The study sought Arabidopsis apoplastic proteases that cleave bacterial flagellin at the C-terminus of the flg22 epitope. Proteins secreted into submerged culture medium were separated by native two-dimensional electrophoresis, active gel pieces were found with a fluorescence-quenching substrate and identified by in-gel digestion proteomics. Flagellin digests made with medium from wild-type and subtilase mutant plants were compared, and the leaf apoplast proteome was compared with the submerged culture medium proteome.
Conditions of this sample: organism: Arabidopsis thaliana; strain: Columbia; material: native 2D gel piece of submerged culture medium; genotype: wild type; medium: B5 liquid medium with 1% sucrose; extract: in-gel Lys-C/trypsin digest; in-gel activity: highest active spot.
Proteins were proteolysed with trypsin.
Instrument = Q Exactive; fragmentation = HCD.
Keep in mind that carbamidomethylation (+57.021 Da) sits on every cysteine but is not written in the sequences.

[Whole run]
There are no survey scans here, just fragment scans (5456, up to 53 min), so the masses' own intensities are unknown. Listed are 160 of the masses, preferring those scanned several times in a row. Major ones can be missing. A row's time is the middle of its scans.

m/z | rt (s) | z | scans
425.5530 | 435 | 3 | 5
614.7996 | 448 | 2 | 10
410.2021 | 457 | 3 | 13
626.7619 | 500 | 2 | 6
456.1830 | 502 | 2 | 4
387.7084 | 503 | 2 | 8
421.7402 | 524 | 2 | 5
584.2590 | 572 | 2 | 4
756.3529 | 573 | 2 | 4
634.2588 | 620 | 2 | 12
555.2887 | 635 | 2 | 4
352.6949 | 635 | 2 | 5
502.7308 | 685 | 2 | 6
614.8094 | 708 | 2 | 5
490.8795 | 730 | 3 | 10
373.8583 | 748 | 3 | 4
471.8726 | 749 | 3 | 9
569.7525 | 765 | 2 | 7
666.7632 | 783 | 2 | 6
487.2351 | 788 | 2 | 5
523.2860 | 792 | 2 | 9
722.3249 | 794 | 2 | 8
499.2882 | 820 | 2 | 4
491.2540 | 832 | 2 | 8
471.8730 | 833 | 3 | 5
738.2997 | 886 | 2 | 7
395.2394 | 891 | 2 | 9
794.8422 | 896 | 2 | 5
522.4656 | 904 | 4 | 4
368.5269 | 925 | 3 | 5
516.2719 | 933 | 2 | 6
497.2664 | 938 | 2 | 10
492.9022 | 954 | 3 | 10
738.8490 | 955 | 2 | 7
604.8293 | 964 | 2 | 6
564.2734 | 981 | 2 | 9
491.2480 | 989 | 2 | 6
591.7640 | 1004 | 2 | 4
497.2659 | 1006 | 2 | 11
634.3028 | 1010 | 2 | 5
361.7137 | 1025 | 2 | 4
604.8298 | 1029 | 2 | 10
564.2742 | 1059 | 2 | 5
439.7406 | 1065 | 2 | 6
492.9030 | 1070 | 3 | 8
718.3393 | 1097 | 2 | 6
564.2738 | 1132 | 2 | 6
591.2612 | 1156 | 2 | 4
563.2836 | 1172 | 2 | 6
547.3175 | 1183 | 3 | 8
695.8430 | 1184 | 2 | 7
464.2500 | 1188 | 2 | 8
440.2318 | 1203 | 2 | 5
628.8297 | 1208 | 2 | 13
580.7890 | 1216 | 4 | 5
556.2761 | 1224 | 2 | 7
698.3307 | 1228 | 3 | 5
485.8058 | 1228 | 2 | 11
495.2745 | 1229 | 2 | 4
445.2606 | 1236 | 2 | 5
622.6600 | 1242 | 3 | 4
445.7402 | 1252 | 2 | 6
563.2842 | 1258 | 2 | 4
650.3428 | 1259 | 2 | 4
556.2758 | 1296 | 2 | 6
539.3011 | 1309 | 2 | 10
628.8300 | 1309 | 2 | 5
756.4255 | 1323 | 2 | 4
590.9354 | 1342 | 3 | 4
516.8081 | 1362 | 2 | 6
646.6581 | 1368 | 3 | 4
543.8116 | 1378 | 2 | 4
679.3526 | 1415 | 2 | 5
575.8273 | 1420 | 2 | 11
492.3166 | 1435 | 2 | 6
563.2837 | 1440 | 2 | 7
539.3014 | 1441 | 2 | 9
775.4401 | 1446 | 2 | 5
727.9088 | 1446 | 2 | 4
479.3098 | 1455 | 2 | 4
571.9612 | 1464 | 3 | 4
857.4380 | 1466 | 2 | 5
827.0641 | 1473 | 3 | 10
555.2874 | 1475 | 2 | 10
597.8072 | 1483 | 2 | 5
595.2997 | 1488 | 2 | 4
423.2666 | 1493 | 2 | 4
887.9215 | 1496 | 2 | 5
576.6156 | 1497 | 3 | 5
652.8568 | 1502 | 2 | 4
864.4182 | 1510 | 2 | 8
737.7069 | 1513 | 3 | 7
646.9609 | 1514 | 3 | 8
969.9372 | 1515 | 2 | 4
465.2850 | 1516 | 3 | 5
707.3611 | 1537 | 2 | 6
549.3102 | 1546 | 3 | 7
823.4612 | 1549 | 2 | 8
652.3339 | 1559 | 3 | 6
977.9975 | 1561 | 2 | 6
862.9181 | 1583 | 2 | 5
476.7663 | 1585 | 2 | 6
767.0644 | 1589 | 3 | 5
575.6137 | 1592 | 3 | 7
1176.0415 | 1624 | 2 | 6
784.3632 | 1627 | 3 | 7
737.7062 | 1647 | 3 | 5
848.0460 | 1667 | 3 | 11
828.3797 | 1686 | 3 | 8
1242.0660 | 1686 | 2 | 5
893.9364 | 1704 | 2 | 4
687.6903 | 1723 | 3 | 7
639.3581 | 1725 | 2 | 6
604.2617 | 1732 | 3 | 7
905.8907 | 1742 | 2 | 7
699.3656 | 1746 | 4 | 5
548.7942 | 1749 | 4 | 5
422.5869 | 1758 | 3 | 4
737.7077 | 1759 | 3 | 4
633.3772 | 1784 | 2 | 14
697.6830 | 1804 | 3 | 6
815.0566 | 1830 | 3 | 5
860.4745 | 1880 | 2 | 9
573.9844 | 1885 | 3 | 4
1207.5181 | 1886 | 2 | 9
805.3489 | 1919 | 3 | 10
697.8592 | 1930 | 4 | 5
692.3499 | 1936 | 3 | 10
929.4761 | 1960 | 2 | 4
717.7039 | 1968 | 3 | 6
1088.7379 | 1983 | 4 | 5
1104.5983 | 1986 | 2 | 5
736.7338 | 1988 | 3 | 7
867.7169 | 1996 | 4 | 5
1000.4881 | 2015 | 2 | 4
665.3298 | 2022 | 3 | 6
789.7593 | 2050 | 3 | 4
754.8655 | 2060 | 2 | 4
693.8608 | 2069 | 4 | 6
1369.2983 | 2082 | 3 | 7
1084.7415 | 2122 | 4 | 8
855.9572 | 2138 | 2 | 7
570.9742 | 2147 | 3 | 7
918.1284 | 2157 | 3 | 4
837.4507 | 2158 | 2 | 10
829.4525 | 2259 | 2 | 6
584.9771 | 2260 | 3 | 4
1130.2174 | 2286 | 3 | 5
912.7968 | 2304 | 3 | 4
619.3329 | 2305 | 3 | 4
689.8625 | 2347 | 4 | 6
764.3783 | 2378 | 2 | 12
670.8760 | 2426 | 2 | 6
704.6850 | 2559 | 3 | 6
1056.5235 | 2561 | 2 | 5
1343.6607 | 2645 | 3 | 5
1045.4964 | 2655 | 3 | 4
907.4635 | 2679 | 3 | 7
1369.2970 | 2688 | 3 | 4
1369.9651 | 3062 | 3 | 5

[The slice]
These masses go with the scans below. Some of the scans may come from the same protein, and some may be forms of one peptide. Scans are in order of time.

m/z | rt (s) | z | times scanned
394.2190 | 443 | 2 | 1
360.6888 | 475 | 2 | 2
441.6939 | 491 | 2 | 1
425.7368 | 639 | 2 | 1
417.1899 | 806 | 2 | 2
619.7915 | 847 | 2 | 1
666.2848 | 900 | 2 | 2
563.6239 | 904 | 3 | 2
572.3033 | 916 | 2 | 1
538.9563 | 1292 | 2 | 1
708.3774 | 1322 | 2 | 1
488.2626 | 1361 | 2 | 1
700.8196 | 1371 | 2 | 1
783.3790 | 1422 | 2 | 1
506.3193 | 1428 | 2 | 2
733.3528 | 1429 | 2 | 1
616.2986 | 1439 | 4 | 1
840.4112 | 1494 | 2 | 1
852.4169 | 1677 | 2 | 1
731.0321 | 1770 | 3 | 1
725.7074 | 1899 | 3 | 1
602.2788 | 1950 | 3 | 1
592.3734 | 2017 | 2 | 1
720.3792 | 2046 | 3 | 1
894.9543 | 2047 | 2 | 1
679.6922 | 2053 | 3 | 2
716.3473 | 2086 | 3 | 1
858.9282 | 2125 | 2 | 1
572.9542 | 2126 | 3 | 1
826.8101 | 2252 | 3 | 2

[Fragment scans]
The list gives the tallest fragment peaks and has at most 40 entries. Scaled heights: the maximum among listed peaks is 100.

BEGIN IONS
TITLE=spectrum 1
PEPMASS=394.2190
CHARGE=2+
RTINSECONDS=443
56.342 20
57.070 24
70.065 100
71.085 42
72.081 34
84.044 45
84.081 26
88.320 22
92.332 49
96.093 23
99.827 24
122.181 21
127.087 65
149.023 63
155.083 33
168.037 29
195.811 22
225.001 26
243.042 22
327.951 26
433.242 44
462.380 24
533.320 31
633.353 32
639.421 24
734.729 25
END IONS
Candidate: GPTVANTK
Probability: 0.85
Also possible: something else - 0.15
Source protein: Pectin acetylesterase 11 (PAE11, Q9FH82, Arabidopsis thaliana)
Fragment assignments: immonium P 70.065 | immonium V 72.081 | immonium K-17 84.081 | a_2 127.087 | b_2 155.083 | y_4 433.242 | y_6 633.353

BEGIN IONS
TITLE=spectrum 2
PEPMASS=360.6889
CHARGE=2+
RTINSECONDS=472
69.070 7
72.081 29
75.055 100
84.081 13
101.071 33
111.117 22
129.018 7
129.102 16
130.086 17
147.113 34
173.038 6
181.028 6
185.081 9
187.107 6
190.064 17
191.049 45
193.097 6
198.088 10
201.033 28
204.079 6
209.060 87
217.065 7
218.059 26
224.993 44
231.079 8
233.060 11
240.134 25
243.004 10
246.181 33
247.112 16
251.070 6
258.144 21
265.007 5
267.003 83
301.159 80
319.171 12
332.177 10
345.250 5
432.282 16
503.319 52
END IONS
Candidate: GCASVVK
Probability: 0.99
Also possible: -
Source protein: HIPL1 protein (HIPL1, Q9SSG3, Arabidopsis thaliana)
Fragment assignments: immonium V 72.081 | immonium K-17 84.081 | y_1-18 129.102 | y_1-17 130.086 | y_1 147.113 | a_2 190.064 | b_2 218.059 | internal ASV-18 240.134 | y_2 246.181 | internal ASV 258.144 | y_6^2 332.177 | y_3 345.250 | y_4 432.282 | y_5 503.319

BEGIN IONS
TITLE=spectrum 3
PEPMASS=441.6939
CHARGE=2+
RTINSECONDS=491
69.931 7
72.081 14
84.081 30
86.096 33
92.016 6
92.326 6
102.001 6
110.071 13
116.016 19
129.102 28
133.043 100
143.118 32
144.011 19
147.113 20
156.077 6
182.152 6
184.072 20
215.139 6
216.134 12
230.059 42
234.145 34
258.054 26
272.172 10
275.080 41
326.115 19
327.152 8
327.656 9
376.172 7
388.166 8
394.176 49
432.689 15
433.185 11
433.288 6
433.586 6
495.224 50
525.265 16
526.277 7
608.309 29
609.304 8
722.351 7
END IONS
Candidate: CNLTCSK
Probability: 0.99
Also possible: -
Source protein: HIPL1 protein (HIPL1, Q9SSG3, Arabidopsis thaliana)
Fragment assignments: immonium K-17 84.081 | immonium L/I 86.096 | y_1-18 129.102 | a_1 133.043 | y_1 147.113 | internal LT 215.139 | y_2-18 216.134 | y_2 234.145 | b_2-17 258.054 | b_2 275.080 | b_3 388.166 | y_3 394.176 | parent-18^2 432.689 | parent-17^2 433.185 | y_4 495.224 | y_5 608.309 | y_6 722.351

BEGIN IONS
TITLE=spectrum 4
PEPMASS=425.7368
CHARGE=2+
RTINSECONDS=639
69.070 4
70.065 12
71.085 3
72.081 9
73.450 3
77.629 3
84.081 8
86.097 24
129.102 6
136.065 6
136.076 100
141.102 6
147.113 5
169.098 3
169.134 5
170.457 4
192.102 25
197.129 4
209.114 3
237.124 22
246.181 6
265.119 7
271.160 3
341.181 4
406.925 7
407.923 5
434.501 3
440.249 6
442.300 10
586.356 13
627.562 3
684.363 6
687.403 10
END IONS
Candidate: YTGSPVVK
Probability: 0.99
Also possible: -
Source protein: Subtilisin-like protease SBT3.4 (SBT3.4, F4HPF1, Arabidopsis thaliana)
Fragment assignments: immonium P 70.065 | immonium V 72.081 | immonium K-17 84.081 | y_1-18 129.102 | immonium Y 136.076 | y_1 147.113 | internal PV-28 169.134 | internal PV 197.129 | a_2 237.124 | y_2 246.181 | b_2 265.119 | internal GSPV 341.181 | y_4 442.300 | y_6 586.356 | y_7 687.403

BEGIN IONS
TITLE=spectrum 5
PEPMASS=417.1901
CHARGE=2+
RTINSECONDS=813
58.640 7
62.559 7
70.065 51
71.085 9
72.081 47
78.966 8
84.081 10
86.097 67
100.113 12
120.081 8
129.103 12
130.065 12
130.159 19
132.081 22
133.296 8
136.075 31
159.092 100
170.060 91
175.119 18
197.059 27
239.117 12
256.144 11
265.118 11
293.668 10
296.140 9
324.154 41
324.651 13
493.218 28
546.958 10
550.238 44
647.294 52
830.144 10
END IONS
Candidate: WPGCTGR
Probability: 0.98
Also possible: -
Source protein: HIPL1 protein (HIPL1, Q9SSG3, Arabidopsis thaliana)
Fragment assignments: immonium P 70.065 | immonium W 159.092 | y_1 175.119 | a_2 256.144 | y_6^2 324.154 | y_4 493.218 | y_5 550.238 | y_6 647.294

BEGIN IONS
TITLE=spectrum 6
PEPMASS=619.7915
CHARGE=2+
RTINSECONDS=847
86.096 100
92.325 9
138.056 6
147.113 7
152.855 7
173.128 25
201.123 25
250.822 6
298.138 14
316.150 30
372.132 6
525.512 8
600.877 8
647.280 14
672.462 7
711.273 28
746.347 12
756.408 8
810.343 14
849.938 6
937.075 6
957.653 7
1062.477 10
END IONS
Candidate: ISDLVCQM[Oxidation]EK
Probability: 0.99
Also possible: -
Source protein: Ribonuclease T2 family protein (At1g14210, F4HUG9, Arabidopsis thaliana)
Fragment assignments: immonium L/I 86.096 | y_1 147.113 | a_2 173.128 | b_2 201.123 | b_3-18 298.138 | b_3 316.150 | y_5-64 647.280 | y_5 711.273 | y_6-64 746.347 | y_6 810.343

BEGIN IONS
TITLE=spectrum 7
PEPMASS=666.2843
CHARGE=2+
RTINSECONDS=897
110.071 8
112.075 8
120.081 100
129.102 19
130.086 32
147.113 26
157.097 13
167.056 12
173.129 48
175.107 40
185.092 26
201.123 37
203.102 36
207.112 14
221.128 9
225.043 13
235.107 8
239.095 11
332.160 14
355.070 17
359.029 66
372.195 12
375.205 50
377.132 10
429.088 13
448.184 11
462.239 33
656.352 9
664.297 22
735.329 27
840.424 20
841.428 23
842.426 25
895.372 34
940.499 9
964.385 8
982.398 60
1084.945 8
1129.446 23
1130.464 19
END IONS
Candidate: TTFSCASDSPMK
Probability: 0.99
Also possible: -
Source protein: HIPL1 protein (HIPL1, Q9SSG3, Arabidopsis thaliana)
Fragment assignments: immonium F 120.081 | y_1-18 129.102 | y_1-17 130.086 | y_1 147.113 | a_2 175.107 | b_2-18 185.092 | b_2 203.102 | internal FS-28 207.112 | internal FS 235.107 | b_3-18 332.160 | y_3 375.205 | y_8^2 448.184 | y_4 462.239 | y_6 664.297 | y_7 735.329 | y_8 895.372 | y_9-18 964.385 | y_9 982.398

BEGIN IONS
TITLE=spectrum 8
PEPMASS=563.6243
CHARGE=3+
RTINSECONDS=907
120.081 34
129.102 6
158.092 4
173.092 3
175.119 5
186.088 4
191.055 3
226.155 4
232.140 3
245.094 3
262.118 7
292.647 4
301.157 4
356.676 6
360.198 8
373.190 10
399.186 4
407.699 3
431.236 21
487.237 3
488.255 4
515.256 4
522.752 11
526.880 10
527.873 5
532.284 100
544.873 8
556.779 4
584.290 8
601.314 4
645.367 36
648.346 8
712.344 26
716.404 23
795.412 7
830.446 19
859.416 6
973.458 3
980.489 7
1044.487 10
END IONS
Candidate: KPM[Oxidation]PNQFNAITAQGR
Probability: 0.99
Also possible: -
Source protein: Probable pectinesterase/pectinesterase inhibitor 7 (PME7, Q9SRX4, Arabidopsis thaliana)
Fragment assignments: immonium F 120.081 | y_1-17 158.092 | internal TA 173.092 | y_1 175.119 | internal NA 186.088 | b_2 226.155 | y_2 232.140 | internal PM[Oxidation] 245.094 | internal FN 262.118 | b_5^2 292.647 | b_6^2 356.676 | y_3 360.198 | b_3 373.190 | y_4 431.236 | b_8^2 487.237 | y_5-17 515.256 | b_9^2 522.752 | y_5 532.284 | b_5 584.290 | y_6 645.367 | b_6-64 648.346 | b_6 712.344 | y_7 716.404 | b_7-64 795.412 | y_8 830.446 | b_7 859.416 | b_8 973.458 | b_9-64 980.489 | b_9 1044.487

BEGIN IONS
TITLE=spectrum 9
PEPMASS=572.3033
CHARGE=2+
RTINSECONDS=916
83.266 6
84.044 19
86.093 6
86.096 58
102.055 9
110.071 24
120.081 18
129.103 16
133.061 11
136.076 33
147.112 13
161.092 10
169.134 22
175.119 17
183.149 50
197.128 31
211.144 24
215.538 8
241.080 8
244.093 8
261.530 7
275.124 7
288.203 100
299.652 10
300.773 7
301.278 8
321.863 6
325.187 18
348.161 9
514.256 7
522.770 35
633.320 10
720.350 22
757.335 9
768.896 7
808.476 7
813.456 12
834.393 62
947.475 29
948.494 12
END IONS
Candidate: VPLNSETDLR
Probability: 0.99
Also possible: -
Source protein: Subtilisin-like protease SBT3.4 (SBT3.4, F4HPF1, Arabidopsis thaliana)
Fragment assignments: immonium E-18 84.044 | immonium L/I 86.096 | immonium E 102.055 | a_2 169.134 | y_1 175.119 | internal PL-28 183.149 | b_2 197.128 | internal PL 211.144 | y_2 288.203 | internal PLN 325.187 | y_9-17^2 514.256 | y_9^2 522.770 | y_5 633.320 | y_6 720.350 | y_7 834.393 | y_8 947.475

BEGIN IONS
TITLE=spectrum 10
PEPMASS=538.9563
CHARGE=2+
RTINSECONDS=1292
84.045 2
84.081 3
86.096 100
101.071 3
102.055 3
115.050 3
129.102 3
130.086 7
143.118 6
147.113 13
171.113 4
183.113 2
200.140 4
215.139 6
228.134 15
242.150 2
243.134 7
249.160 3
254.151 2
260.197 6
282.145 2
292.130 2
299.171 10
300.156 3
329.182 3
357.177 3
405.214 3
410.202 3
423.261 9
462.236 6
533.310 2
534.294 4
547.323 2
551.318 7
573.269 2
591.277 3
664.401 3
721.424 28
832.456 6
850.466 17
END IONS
Candidate: no reliable match
A peptide near this m/z would explain some peaks: GGLEGIQYIK (2+), giving b_2 115.050 | y_1 147.113 | b_3 228.134 | y_2 260.197 | b_4 357.177 | y_3 423.261 | y_4 551.318 | y_5 664.401 | y_6 721.424 | y_7 850.466

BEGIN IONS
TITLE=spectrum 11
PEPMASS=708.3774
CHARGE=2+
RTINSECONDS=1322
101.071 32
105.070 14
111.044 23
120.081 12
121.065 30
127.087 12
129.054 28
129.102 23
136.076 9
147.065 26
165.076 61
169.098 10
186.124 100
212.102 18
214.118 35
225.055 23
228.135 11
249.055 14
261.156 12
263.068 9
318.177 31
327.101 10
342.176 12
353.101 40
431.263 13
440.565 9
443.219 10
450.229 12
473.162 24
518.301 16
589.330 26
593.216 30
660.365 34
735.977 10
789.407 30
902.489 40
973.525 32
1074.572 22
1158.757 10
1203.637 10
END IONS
Candidate: NVQTALEAASLGGGK
Probability: 0.99
Also possible: -
Source protein: glucan endo-1,3-beta-D-glucosidase (AN1_LOCUS24460, A0A654G7V6, Arabidopsis thaliana)
Fragment assignments: immonium Q 101.071 | y_1-18 129.102 | a_2 186.124 | b_2 214.118 | internal VQ 228.135 | y_3 261.156 | y_4 318.177 | b_3 342.176 | y_5 431.263 | b_4 443.219 | y_6 518.301 | y_7 589.330 | y_8 660.365 | y_9 789.407 | y_10 902.489 | y_11 973.525 | y_12 1074.572

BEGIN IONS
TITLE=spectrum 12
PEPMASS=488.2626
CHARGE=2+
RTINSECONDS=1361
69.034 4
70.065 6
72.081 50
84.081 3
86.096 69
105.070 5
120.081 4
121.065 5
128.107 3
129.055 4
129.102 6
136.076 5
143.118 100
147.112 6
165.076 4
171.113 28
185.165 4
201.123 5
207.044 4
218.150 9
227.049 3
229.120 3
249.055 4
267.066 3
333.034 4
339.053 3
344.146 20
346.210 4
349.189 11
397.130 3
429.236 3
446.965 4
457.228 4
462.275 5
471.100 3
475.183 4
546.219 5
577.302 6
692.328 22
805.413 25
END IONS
Candidate: AVIDDLMAK
Probability: 0.99
Also possible: -
Source protein: Pectin acetylesterase 11 (PAE11, Q9FH82, Arabidopsis thaliana)
Fragment assignments: immonium V 72.081 | immonium K-17 84.081 | immonium L/I 86.096 | y_1-18 129.102 | a_2 143.118 | y_1 147.112 | b_2 171.113 | y_2-17 201.123 | y_2 218.150 | internal ID 229.120 | internal IDD 344.146 | y_3 349.189 | internal IDDL 457.228 | y_4 462.275 | internal DDLM 475.183 | y_5 577.302 | y_6 692.328 | y_7 805.413

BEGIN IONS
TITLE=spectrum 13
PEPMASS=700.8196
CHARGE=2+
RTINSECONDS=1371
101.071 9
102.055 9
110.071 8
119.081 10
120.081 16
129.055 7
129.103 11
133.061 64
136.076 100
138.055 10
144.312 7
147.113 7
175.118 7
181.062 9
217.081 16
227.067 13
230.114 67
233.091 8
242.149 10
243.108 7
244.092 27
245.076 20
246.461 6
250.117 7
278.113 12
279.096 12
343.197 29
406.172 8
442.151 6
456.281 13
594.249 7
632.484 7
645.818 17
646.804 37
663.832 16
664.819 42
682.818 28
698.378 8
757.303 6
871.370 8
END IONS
Candidate: TQILQNYYDEN
Probability: 0.85
Also possible: TQLLQNYYDEN - 0.10
Mass alone cannot separate the I and L versions.
Source protein: Subtilisin-like protease SBT3.4 (SBT3.4, F4HPF1, Arabidopsis thaliana) (or a close relative)
Fragment assignments (first sequence): immonium Q 101.071 | immonium E 102.055 | y_1 133.061 | immonium Y 136.076 | b_2 230.114 | internal QI 242.149 | internal QN 243.108 | y_2-18 244.092 | y_2-17 245.076 | internal NY-28 250.117 | internal NY 278.113 | internal YD 279.096 | b_3 343.197 | internal QNY 406.172 | b_4 456.281 | b_6 698.378

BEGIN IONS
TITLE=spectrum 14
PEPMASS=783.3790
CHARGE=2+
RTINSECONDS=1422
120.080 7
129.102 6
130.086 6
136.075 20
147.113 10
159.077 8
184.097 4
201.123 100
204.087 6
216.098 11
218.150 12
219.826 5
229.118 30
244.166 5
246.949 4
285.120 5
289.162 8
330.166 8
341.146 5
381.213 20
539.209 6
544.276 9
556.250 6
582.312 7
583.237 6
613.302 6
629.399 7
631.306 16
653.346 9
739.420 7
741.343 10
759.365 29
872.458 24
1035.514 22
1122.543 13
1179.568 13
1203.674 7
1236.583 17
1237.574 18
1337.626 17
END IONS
Candidate: DITGGSYIQSYYAK
Probability: 0.99
Also possible: -
Source protein: Pectin acetylesterase 11 (PAE11, Q9FH82, Arabidopsis thaliana)
Fragment assignments: y_1-18 129.102 | y_1-17 130.086 | immonium Y 136.075 | y_1 147.113 | internal TG 159.077 | a_2 201.123 | internal QS 216.098 | y_2 218.150 | b_2 229.118 | b_3 330.166 | y_3 381.213 | y_4 544.276 | y_5-18 613.302 | y_5 631.306 | y_6 759.365 | y_7 872.458 | y_8 1035.514 | y_9 1122.543 | y_10 1179.568 | y_11 1236.583 | y_12 1337.626

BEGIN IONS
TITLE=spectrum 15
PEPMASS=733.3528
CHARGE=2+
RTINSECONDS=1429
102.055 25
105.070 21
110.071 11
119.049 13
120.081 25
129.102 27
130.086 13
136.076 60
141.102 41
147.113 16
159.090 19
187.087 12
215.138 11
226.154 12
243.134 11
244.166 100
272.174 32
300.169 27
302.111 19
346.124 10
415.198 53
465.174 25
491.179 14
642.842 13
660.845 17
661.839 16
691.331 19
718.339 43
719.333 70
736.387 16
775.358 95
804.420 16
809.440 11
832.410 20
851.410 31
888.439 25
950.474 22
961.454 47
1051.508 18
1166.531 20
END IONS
Candidate: IWDYLGPSADNSK
Probability: 0.99
Also possible: -
Source protein: Subtilisin-like protease SBT3.4 (SBT3.4, F4HPF1, Arabidopsis thaliana)
Fragment assignments: y_1-18 129.102 | y_1-17 130.086 | immonium Y 136.076 | y_1 147.113 | immonium W 159.090 | a_2 272.174 | b_2 300.169 | internal WD 302.111 | b_3 415.198 | internal WDY 465.174 | y_7 718.339 | y_8 775.358 | y_9 888.439 | y_10 1051.508 | y_11 1166.531

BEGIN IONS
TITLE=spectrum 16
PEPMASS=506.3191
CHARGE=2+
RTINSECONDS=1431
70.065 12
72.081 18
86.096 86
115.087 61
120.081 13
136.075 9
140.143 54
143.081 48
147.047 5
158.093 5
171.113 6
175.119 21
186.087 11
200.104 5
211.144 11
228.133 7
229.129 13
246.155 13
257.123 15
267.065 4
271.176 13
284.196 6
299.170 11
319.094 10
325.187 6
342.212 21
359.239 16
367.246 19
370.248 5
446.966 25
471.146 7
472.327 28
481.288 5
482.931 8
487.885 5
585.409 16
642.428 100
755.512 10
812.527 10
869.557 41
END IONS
Candidate: AAGGLGLIIAR
Probability: 0.99
Also possible: -
Source protein: Subtilisin-like protease SBT3.4 (SBT3.4, F4HPF1, Arabidopsis thaliana)
Fragment assignments: immonium L/I 86.096 | a_2 115.087 | b_2 143.081 | y_1-17 158.093 | internal GL 171.113 | y_1 175.119 | internal AGG 186.087 | b_3 200.104 | internal GGL 228.133 | y_2-17 229.129 | y_2 246.155 | b_4 257.123 | internal LGL 284.196 | internal AGGL 299.170 | y_3-17 342.212 | y_3 359.239 | y_4 472.327 | y_5 585.409 | y_6 642.428 | y_7 755.512 | y_8 812.527 | y_9 869.557

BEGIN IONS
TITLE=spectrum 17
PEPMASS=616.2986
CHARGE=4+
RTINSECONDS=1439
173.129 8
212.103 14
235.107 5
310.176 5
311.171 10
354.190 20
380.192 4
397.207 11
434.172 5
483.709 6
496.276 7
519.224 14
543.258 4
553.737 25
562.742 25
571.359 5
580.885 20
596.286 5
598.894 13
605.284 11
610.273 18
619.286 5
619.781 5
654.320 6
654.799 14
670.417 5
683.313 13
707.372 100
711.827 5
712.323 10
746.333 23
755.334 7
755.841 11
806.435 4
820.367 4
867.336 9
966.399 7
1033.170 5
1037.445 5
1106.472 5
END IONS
Candidate: DFDGHGTHVASIAGGSFVPNVSYK
Probability: 0.99
Also possible: -
Source protein: Subtilisin-like protease SBT3.4 (SBT3.4, F4HPF1, Arabidopsis thaliana) (or a close relative)
Fragment assignments: internal PN 212.103 | a_2 235.107 | y_2 310.176 | internal VPN 311.171 | y_6^2 354.190 | y_3 397.207 | b_8^2 434.172 | b_9^2 483.709 | y_4 496.276 | b_10^2 519.224 | b_11-18^2 553.737 | b_11^2 562.742 | b_12-18^2 610.273 | b_12^2 619.286 | b_13^2 654.799 | b_14^2 683.313 | y_6 707.372 | b_15^2 711.827 | b_16-18^2 746.333 | b_16^2 755.334 | b_16^2+i 755.841 | y_7 806.435 | b_8 867.336 | b_9 966.399 | b_10 1037.445 | b_11-18 1106.472

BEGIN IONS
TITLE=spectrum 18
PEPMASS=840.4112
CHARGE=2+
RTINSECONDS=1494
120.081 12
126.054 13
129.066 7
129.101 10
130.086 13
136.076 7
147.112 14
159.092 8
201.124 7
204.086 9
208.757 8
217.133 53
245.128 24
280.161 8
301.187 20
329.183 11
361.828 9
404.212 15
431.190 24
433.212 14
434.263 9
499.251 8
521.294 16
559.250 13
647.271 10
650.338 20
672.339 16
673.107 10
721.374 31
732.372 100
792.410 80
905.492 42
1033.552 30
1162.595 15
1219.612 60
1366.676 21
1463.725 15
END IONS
Candidate: TDPFGEQIAAESSSLK
Probability: 0.99
Also possible: -
Source protein: Subtilisin-like protease SBT3.4 (SBT3.4, F4HPF1, Arabidopsis thaliana)
Fragment assignments: immonium F 120.081 | y_1-18 129.101 | y_1-17 130.086 | y_1 147.112 | internal SL 201.124 | internal PF-28 217.133 | internal PF 245.128 | internal PFGE 431.190 | y_4 434.263 | y_5 521.294 | internal PFGEQ 559.250 | b_6 647.271 | y_6 650.338 | internal PFGEQI 672.339 | y_7 721.374 | y_14^2 732.372 | y_8 792.410 | y_9 905.492 | y_10 1033.552 | y_11 1162.595 | y_12 1219.612 | y_13 1366.676 | y_14 1463.725

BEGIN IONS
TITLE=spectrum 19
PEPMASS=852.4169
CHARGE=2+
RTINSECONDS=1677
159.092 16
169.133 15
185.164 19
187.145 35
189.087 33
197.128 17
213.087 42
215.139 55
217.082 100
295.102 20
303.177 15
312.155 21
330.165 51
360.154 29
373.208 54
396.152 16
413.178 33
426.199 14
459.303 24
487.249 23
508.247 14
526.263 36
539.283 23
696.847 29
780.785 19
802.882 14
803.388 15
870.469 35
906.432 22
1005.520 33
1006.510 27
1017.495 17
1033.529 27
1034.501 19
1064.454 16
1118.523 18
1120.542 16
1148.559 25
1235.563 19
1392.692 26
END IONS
Candidate: VPDPFDYGGGLVNPEK
Probability: 0.99
Also possible: -
Source protein: Subtilisin-like protease SBT3.4 (SBT3.4, F4HPF1, Arabidopsis thaliana)
Fragment assignments: a_2 169.133 | b_2 197.128 | b_3 312.155 | internal DPF 360.154 | y_3 373.208 | y_4 487.249 | y_13^2 696.847 | y_15^2 802.882 | y_15^2+i 803.388 | y_9 870.469 | y_10 1033.529 | b_11 1118.523 | y_11 1148.559 | y_13 1392.692

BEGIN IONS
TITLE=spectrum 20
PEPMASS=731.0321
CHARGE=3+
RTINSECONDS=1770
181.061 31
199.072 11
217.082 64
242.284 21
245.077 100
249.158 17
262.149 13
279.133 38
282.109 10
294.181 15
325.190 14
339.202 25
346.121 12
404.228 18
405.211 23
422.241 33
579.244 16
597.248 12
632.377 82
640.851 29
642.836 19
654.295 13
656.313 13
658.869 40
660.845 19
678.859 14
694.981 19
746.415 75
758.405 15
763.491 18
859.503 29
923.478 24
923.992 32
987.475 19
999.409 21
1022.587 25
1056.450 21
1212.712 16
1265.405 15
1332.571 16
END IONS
Candidate: DETPFSHGQGLYINPIQFK
Probability: 0.99
Also possible: -
Source protein: Lectin-like protein LEC (LEC, Q9LJR2, Arabidopsis thaliana)
Fragment assignments: a_2 217.082 | b_2 245.077 | y_2 294.181 | internal PIQ 339.202 | b_3 346.121 | y_3-18 404.228 | y_3-17 405.211 | y_3 422.241 | y_5 632.377 | internal PFSHGQ 654.295 | y_6 746.415 | y_7 859.503 | y_16^2 923.478 | b_9 999.409 | y_8 1022.587 | b_10 1056.450 | b_12 1332.571

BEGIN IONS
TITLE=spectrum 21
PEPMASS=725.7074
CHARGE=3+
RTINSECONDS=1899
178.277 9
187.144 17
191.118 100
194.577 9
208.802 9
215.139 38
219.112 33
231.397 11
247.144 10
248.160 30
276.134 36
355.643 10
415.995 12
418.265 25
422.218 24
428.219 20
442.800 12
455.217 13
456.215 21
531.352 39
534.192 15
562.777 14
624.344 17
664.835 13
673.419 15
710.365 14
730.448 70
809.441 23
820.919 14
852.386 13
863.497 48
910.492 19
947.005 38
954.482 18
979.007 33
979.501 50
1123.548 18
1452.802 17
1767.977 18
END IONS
Candidate: AFGLFRPDLTM[Oxidation]TYDIGLTK
Probability: 0.90
Also possible: -
Source protein: glucan endo-1,3-beta-D-glucosidase (AN1_LOCUS24460, A0A654G7V6, Arabidopsis thaliana)
Fragment assignments: a_2 191.118 | b_2 219.112 | y_2 248.160 | b_3 276.134 | y_4 418.265 | y_5 531.352 | y_7 809.441 | y_8 910.492 | y_17-64^2 947.005 | y_17^2 979.007 | y_17^2+i 979.501

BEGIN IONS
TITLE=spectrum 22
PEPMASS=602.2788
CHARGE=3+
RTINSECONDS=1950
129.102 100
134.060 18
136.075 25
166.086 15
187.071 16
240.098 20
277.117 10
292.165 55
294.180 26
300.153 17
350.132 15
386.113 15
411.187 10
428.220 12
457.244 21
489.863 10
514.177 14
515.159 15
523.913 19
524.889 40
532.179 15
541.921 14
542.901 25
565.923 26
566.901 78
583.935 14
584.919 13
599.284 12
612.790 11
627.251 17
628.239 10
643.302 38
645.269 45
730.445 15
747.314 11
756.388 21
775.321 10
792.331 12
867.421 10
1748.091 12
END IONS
Candidate: unidentified

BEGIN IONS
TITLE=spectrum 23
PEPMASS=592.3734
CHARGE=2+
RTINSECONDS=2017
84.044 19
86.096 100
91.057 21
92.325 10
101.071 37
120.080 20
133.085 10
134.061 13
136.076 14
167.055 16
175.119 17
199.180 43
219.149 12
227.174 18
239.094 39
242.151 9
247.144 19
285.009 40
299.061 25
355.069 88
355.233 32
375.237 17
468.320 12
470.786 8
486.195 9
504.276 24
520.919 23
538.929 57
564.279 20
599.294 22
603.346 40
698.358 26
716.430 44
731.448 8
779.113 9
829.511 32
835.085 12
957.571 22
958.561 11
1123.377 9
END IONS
Candidate: LLQLLVELSR
Probability: 0.99
Also possible: -
Source protein: Inactive GDSL esterase/lipase-like protein 25 (MVP1, Q7XA74, Arabidopsis thaliana)
Fragment assignments: immonium E-18 84.044 | immonium L/I 86.096 | immonium Q 101.071 | y_1 175.119 | a_2 199.180 | b_2 227.174 | b_3 355.233 | y_3 375.237 | b_4 468.320 | y_4 504.276 | y_5 603.346 | y_6 716.430 | y_7 829.511 | y_8 957.571

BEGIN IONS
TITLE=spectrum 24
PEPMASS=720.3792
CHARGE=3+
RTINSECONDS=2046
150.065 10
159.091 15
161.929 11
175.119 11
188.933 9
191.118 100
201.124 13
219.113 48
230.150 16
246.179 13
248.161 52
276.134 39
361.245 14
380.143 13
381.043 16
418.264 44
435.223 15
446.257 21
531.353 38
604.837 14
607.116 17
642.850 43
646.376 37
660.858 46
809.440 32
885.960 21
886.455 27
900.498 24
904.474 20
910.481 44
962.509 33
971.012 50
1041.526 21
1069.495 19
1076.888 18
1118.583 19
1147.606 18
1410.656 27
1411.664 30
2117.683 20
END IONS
Against scan 21, the neutral mass is about 15.98 Da lighter. Recurring here: that scan's b_2, b_3, y_2, y_4, y_5, y_7 and y_8. Shifted by that mass, divided by the ion's charge: that scan's y_17^2 to 971.012.
Candidate: AFGLFRPDLTMTYDIGLTK
Probability: 0.99
Also possible: -
Source protein: glucan endo-1,3-beta-D-glucosidase (AN1_LOCUS24460, A0A654G7V6, Arabidopsis thaliana)
Fragment assignments: a_2 191.118 | y_4-17^2 201.124 | b_2 219.113 | y_2-18 230.150 | y_2 248.161 | b_3 276.134 | y_3 361.245 | internal TYD 380.143 | y_4 418.264 | y_5 531.353 | y_6 646.376 | y_7 809.440 | y_15^2 885.960 | b_8-18 886.455 | b_8 904.474 | y_8 910.481 | y_17-17^2 962.509 | y_17^2 971.012 | y_9 1041.526

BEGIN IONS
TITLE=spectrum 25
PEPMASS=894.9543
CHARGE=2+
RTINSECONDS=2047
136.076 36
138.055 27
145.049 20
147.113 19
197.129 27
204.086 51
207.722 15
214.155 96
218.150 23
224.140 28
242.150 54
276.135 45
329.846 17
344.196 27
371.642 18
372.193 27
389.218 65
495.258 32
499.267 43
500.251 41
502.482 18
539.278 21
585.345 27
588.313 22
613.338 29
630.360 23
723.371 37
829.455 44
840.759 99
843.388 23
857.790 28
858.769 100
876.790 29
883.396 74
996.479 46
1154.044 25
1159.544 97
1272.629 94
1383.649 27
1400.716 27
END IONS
Candidate: QLFQIYICLDNYAK
Probability: 0.99
Also possible: -
Source protein: Ribonuclease T2 family protein (At1g14210, F4HUG9, Arabidopsis thaliana)
Fragment assignments: immonium Y 136.076 | y_1 147.113 | a_2 214.155 | y_2 218.150 | b_2-18 224.140 | b_2 242.150 | internal FQ 276.135 | b_3-17 372.193 | b_3 389.218 | y_4 495.258 | b_4-18 499.267 | b_4-17 500.251 | b_5-17 613.338 | b_5 630.360 | y_6 723.371 | y_7 883.396 | y_8 996.479 | y_9 1159.544 | y_10 1272.629 | y_11-17 1383.649

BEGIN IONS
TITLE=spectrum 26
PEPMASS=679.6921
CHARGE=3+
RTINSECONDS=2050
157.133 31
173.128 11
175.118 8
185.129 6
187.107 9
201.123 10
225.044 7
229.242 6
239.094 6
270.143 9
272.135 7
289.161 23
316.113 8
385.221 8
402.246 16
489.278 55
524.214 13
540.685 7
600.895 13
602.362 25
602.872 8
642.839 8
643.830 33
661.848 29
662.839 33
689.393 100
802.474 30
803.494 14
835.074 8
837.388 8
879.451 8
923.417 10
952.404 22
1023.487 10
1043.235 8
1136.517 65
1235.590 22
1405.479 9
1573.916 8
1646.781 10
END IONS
Candidate: AIDEAIHDGVDVLSISLGGR
Probability: 0.45
Also possible: AIDEAIHDGVDVLSLSLGGR - 0.45
Mass alone cannot separate the I and L versions.
Source protein: Subtilisin-like protease SBT3.4 (SBT3.4, F4HPF1, Arabidopsis thaliana)
Fragment assignments (first sequence): a_2 157.133 | internal LS-28 173.128 | y_1 175.118 | b_2 185.129 | internal LS 201.123 | y_3-17 272.135 | y_3 289.161 | internal DEA 316.113 | y_4-17 385.221 | y_4 402.246 | y_5 489.278 | y_6 602.362 | y_7 689.393 | y_8 802.474 | b_11 1136.517 | b_12 1235.590

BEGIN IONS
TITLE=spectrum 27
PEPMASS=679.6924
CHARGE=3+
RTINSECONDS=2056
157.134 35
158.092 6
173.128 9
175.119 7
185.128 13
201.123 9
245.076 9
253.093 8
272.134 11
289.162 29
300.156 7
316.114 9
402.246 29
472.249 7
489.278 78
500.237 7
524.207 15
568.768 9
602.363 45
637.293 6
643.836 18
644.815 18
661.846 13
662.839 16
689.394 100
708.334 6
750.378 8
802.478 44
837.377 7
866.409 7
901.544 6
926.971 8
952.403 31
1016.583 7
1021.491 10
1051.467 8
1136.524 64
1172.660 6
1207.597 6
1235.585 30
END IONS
Candidate: AIDEAIHDGVDVLSISLGGR
Probability: 0.50
Also possible: AIDEAIHDGVDVLSLSLGGR - 0.50
Mass alone cannot separate the I and L versions.
Source protein: Subtilisin-like protease SBT3.4 (SBT3.4, F4HPF1, Arabidopsis thaliana)
Fragment assignments (first sequence): a_2 157.134 | y_1-17 158.092 | internal LS-28 173.128 | y_1 175.119 | b_2 185.128 | internal LS 201.123 | internal DE 245.076 | internal HD 253.093 | y_3-17 272.134 | y_3 289.162 | b_3 300.156 | internal DEA 316.114 | y_4 402.246 | y_5-17 472.249 | y_5 489.278 | b_5 500.237 | b_11^2 568.768 | y_6 602.363 | y_7 689.394 | b_7 750.378 | y_8 802.478 | y_9 901.544 | y_18^2 926.971 | y_10 1016.583 | b_10 1021.491 | b_11 1136.524 | y_12 1172.660 | a_12 1207.597 | b_12 1235.585

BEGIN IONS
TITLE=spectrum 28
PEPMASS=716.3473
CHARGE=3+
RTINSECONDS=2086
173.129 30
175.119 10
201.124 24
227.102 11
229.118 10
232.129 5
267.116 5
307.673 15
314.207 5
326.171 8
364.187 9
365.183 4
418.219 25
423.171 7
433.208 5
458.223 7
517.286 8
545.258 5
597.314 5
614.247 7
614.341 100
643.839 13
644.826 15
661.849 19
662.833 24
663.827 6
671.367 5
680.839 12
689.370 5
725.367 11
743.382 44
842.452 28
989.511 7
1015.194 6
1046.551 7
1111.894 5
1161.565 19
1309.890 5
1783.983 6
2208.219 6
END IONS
Candidate: TVYMQSYIDGFVEPVGWR
Probability: 0.99
Also possible: -
Source protein: Probable pectinesterase/pectinesterase inhibitor 7 (PME7, Q9SRX4, Arabidopsis thaliana)
Fragment assignments: a_2 173.129 | y_1 175.119 | b_2 201.124 | internal EP 227.102 | internal ID 229.118 | y_5^2 307.673 | internal VEP 326.171 | b_3 364.187 | y_3 418.219 | internal YMQ 423.171 | internal IDGF 433.208 | y_4 517.286 | y_5-17 597.314 | y_5 614.341 | y_6-18 725.367 | y_6 743.382 | y_7 842.452 | y_8 989.511 | y_10 1161.565

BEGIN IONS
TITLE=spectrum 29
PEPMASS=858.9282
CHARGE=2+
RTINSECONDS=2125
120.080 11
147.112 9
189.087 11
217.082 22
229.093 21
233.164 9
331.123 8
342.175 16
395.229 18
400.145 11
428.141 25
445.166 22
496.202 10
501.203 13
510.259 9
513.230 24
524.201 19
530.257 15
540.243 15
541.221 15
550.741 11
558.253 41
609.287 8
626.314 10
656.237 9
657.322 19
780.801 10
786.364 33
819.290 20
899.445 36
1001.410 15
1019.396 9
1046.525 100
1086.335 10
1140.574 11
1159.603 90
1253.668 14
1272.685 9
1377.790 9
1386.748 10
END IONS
Candidate: SENNLIFIEFDTFK
Probability: 0.99
Also possible: -
Source protein: Lectin-like protein LEC (LEC, Q9LJR2, Arabidopsis thaliana)
Fragment assignments: immonium F 120.080 | y_1 147.112 | a_2 189.087 | b_2 217.082 | internal NN 229.093 | b_3 331.123 | internal NNL 342.175 | y_3 395.229 | b_4-17 428.141 | b_4 445.166 | y_4 510.259 | a_5 530.257 | b_5-18 540.243 | b_5-17 541.221 | b_5 558.253 | y_5 657.322 | y_6 786.364 | y_7 899.445 | y_8 1046.525 | y_9 1159.603 | y_10 1272.685

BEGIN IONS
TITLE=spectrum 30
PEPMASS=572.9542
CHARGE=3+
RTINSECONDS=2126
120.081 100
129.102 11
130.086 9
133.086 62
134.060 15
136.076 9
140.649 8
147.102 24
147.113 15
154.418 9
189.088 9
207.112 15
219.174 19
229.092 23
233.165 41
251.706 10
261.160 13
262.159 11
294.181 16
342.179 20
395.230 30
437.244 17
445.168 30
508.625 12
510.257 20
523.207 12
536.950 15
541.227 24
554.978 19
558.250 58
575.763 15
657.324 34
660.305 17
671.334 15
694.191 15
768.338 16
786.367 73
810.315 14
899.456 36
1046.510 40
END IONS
The same neutral mass as scan 29, at another charge and at about the same time. Shared peaks include that scan's b_5, y_1, y_3, y_4, y_5, y_6, y_7 and y_8.
Candidate: SENNLIFIEFDTFK
Probability: 0.99
Also possible: -
Source protein: Lectin-like protein LEC (LEC, Q9LJR2, Arabidopsis thaliana)
Fragment assignments: immonium F 120.081 | y_1-18 129.102 | y_1-17 130.086 | y_1 147.113 | a_2 189.088 | internal NN 229.092 | internal IF-28 233.165 | internal IF 261.160 | y_2 294.181 | internal NNL 342.179 | y_3 395.230 | b_4 445.168 | y_4 510.257 | b_5-17 541.227 | b_5 558.250 | y_5 657.324 | b_6 671.334 | y_6 786.367 | y_7 899.456 | y_8 1046.510

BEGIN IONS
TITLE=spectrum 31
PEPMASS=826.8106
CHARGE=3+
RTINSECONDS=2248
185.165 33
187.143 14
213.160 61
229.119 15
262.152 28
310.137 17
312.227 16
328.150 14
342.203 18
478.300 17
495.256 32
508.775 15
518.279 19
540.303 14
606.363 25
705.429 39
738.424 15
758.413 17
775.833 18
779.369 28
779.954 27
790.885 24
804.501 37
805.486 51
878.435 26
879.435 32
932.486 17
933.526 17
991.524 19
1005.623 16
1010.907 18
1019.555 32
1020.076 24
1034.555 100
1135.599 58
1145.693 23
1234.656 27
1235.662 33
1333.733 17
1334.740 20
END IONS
Candidate: VLVEPPLGIQVVVTPETLVFNSK
Probability: 0.90
Also possible: -
Source protein: Subtilisin-like protease SBT3.4 (SBT3.4, F4HPF1, Arabidopsis thaliana)
Fragment assignments: a_2 185.165 | b_2 213.160 | internal VE 229.119 | b_3 312.227 | internal TPE 328.150 | internal LVE 342.203 | internal PPLGI 478.300 | y_4 495.256 | y_9-18^2 508.775 | internal PETLV 540.303 | internal PPLGIQ 606.363 | b_8 805.486 | y_9 1034.555 | y_10 1135.599 | b_11 1145.693 | y_11 1234.656 | y_11+i 1235.662 | y_12 1333.733 | y_12+i 1334.740

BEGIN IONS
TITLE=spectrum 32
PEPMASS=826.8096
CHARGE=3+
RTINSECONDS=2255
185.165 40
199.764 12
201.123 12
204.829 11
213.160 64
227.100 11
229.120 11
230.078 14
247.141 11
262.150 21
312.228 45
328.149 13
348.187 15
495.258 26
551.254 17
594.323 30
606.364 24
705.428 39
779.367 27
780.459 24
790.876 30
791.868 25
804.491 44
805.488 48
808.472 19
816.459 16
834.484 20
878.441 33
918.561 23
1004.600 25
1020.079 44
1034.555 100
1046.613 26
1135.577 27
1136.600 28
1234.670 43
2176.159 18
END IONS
Same precursor as scan 31 and at about the same time. Shared peaks include scan 31's b_2, b_3, b_8, y_4, y_9, y_10 and y_11.
Candidate: VLVEPPLGIQVVVTPETLVFNSK
Probability: 0.99
Also possible: -
Source protein: Subtilisin-like protease SBT3.4 (SBT3.4, F4HPF1, Arabidopsis thaliana)
Fragment assignments: a_2 185.165 | internal VT 201.123 | b_2 213.160 | internal EP 227.100 | internal VE 229.120 | b_3 312.228 | internal TPE 328.149 | y_3 348.187 | y_4 495.258 | y_5 594.323 | internal PPLGIQ 606.364 | b_8 805.488 | y_7 808.472 | b_9 918.561 | y_9 1034.555 | b_10 1046.613 | y_10 1135.577 | y_11 1234.670

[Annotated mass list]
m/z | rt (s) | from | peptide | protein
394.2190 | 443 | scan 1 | GPTVANTK | PAE11
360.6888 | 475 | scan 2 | GCASVVK | HIPL1
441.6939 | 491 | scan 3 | CNLTCSK | HIPL1
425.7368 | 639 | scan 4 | YTGSPVVK | SBT3.4
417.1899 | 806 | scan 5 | WPGCTGR | HIPL1
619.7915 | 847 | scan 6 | ISDLVCQM[Oxidation]EK | Ribonuclease T2 family protein (F4HUG9)
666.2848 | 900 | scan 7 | TTFSCASDSPMK | HIPL1
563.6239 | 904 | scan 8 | KPM[Oxidation]PNQFNAITAQGR | PME7
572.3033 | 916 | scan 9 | VPLNSETDLR | SBT3.4
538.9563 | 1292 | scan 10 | not assigned | -
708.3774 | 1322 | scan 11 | NVQTALEAASLGGGK | glucan endo-1,3-beta-D-glucosidase (A0A654G7V6)
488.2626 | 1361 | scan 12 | AVIDDLMAK | PAE11
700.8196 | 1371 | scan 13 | TQILQNYYDEN | SBT3.4 (or a close relative)
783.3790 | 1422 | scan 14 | DITGGSYIQSYYAK | PAE11
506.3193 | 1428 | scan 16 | AAGGLGLIIAR | SBT3.4
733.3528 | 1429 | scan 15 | IWDYLGPSADNSK | SBT3.4
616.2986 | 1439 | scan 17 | DFDGHGTHVASIAGGSFVPNVSYK | SBT3.4 (or a close relative)
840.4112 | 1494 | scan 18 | TDPFGEQIAAESSSLK | SBT3.4
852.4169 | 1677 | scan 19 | VPDPFDYGGGLVNPEK | SBT3.4
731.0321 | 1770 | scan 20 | DETPFSHGQGLYINPIQFK | LEC
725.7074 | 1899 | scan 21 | AFGLFRPDLTM[Oxidation]TYDIGLTK | glucan endo-1,3-beta-D-glucosidase (A0A654G7V6)
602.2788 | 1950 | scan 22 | not assigned | -
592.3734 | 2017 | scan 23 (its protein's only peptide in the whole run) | LLQLLVELSR | MVP1 (rests on one peptide)
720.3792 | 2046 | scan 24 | AFGLFRPDLTMTYDIGLTK | glucan endo-1,3-beta-D-glucosidase (A0A654G7V6)
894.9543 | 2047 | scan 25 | QLFQIYICLDNYAK | Ribonuclease T2 family protein (F4HUG9)
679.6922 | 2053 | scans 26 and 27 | AIDEAIHDGVDVLSISLGGR (I or L uncertain) | SBT3.4
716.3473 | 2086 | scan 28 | TVYMQSYIDGFVEPVGWR | PME7
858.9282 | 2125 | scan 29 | SENNLIFIEFDTFK | LEC
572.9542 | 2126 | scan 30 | SENNLIFIEFDTFK | LEC
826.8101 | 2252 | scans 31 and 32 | VLVEPPLGIQVVVTPETLVFNSK | SBT3.4

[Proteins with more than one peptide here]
- Scans 1, 12 and 14: 3 peptides of Pectin acetylesterase 11 (PAE11, Q9FH82, Arabidopsis thaliana). These scans cover residues 149-157, 208-221 and 348-355 of its 391 residues.
- Scans 2, 3, 5 and 7: 4 peptides of HIPL1 protein (HIPL1, Q9SSG3, Arabidopsis thaliana). These scans cover residues 72-78, 296-302, 586-597 and 640-646 of its 695 residues.
- Scans 4, 9, 13, 15, 16, 17, 18, 19, 26, 27, 31 and 32: 10 peptides of Subtilisin-like protease SBT3.4 (SBT3.4, F4HPF1, Arabidopsis thaliana). These scans cover residues 112-124, 212-235, 276-305, 437-447, 479-486, 587-618, 699-721 and 763-773 of its 773 residues. 2 of the peptides could also come from a close relative.
- Scans 6 and 25: 2 peptides of Ribonuclease T2 family protein (At1g14210, F4HUG9, Arabidopsis thaliana). These scans cover residues 87-96 and 193-206 of its 247 residues.
- Scans 8 and 28: 2 peptides of Probable pectinesterase/pectinesterase inhibitor 7 (PME7, Q9SRX4, Arabidopsis thaliana). These scans cover residues 435-449 and 492-509 of its 579 residues.
- Scans 11, 21 and 24: 2 peptides of glucan endo-1,3-beta-D-glucosidase (AN1_LOCUS24460, A0A654G7V6, Arabidopsis thaliana). These scans cover residues 138-152 and 330-348 of its 534 residues.
- Scans 20, 29 and 30: 2 peptides of Lectin-like protein LEC (LEC, Q9LJR2, Arabidopsis thaliana). These scans cover residues 58-76 and 136-149 of its 271 residues.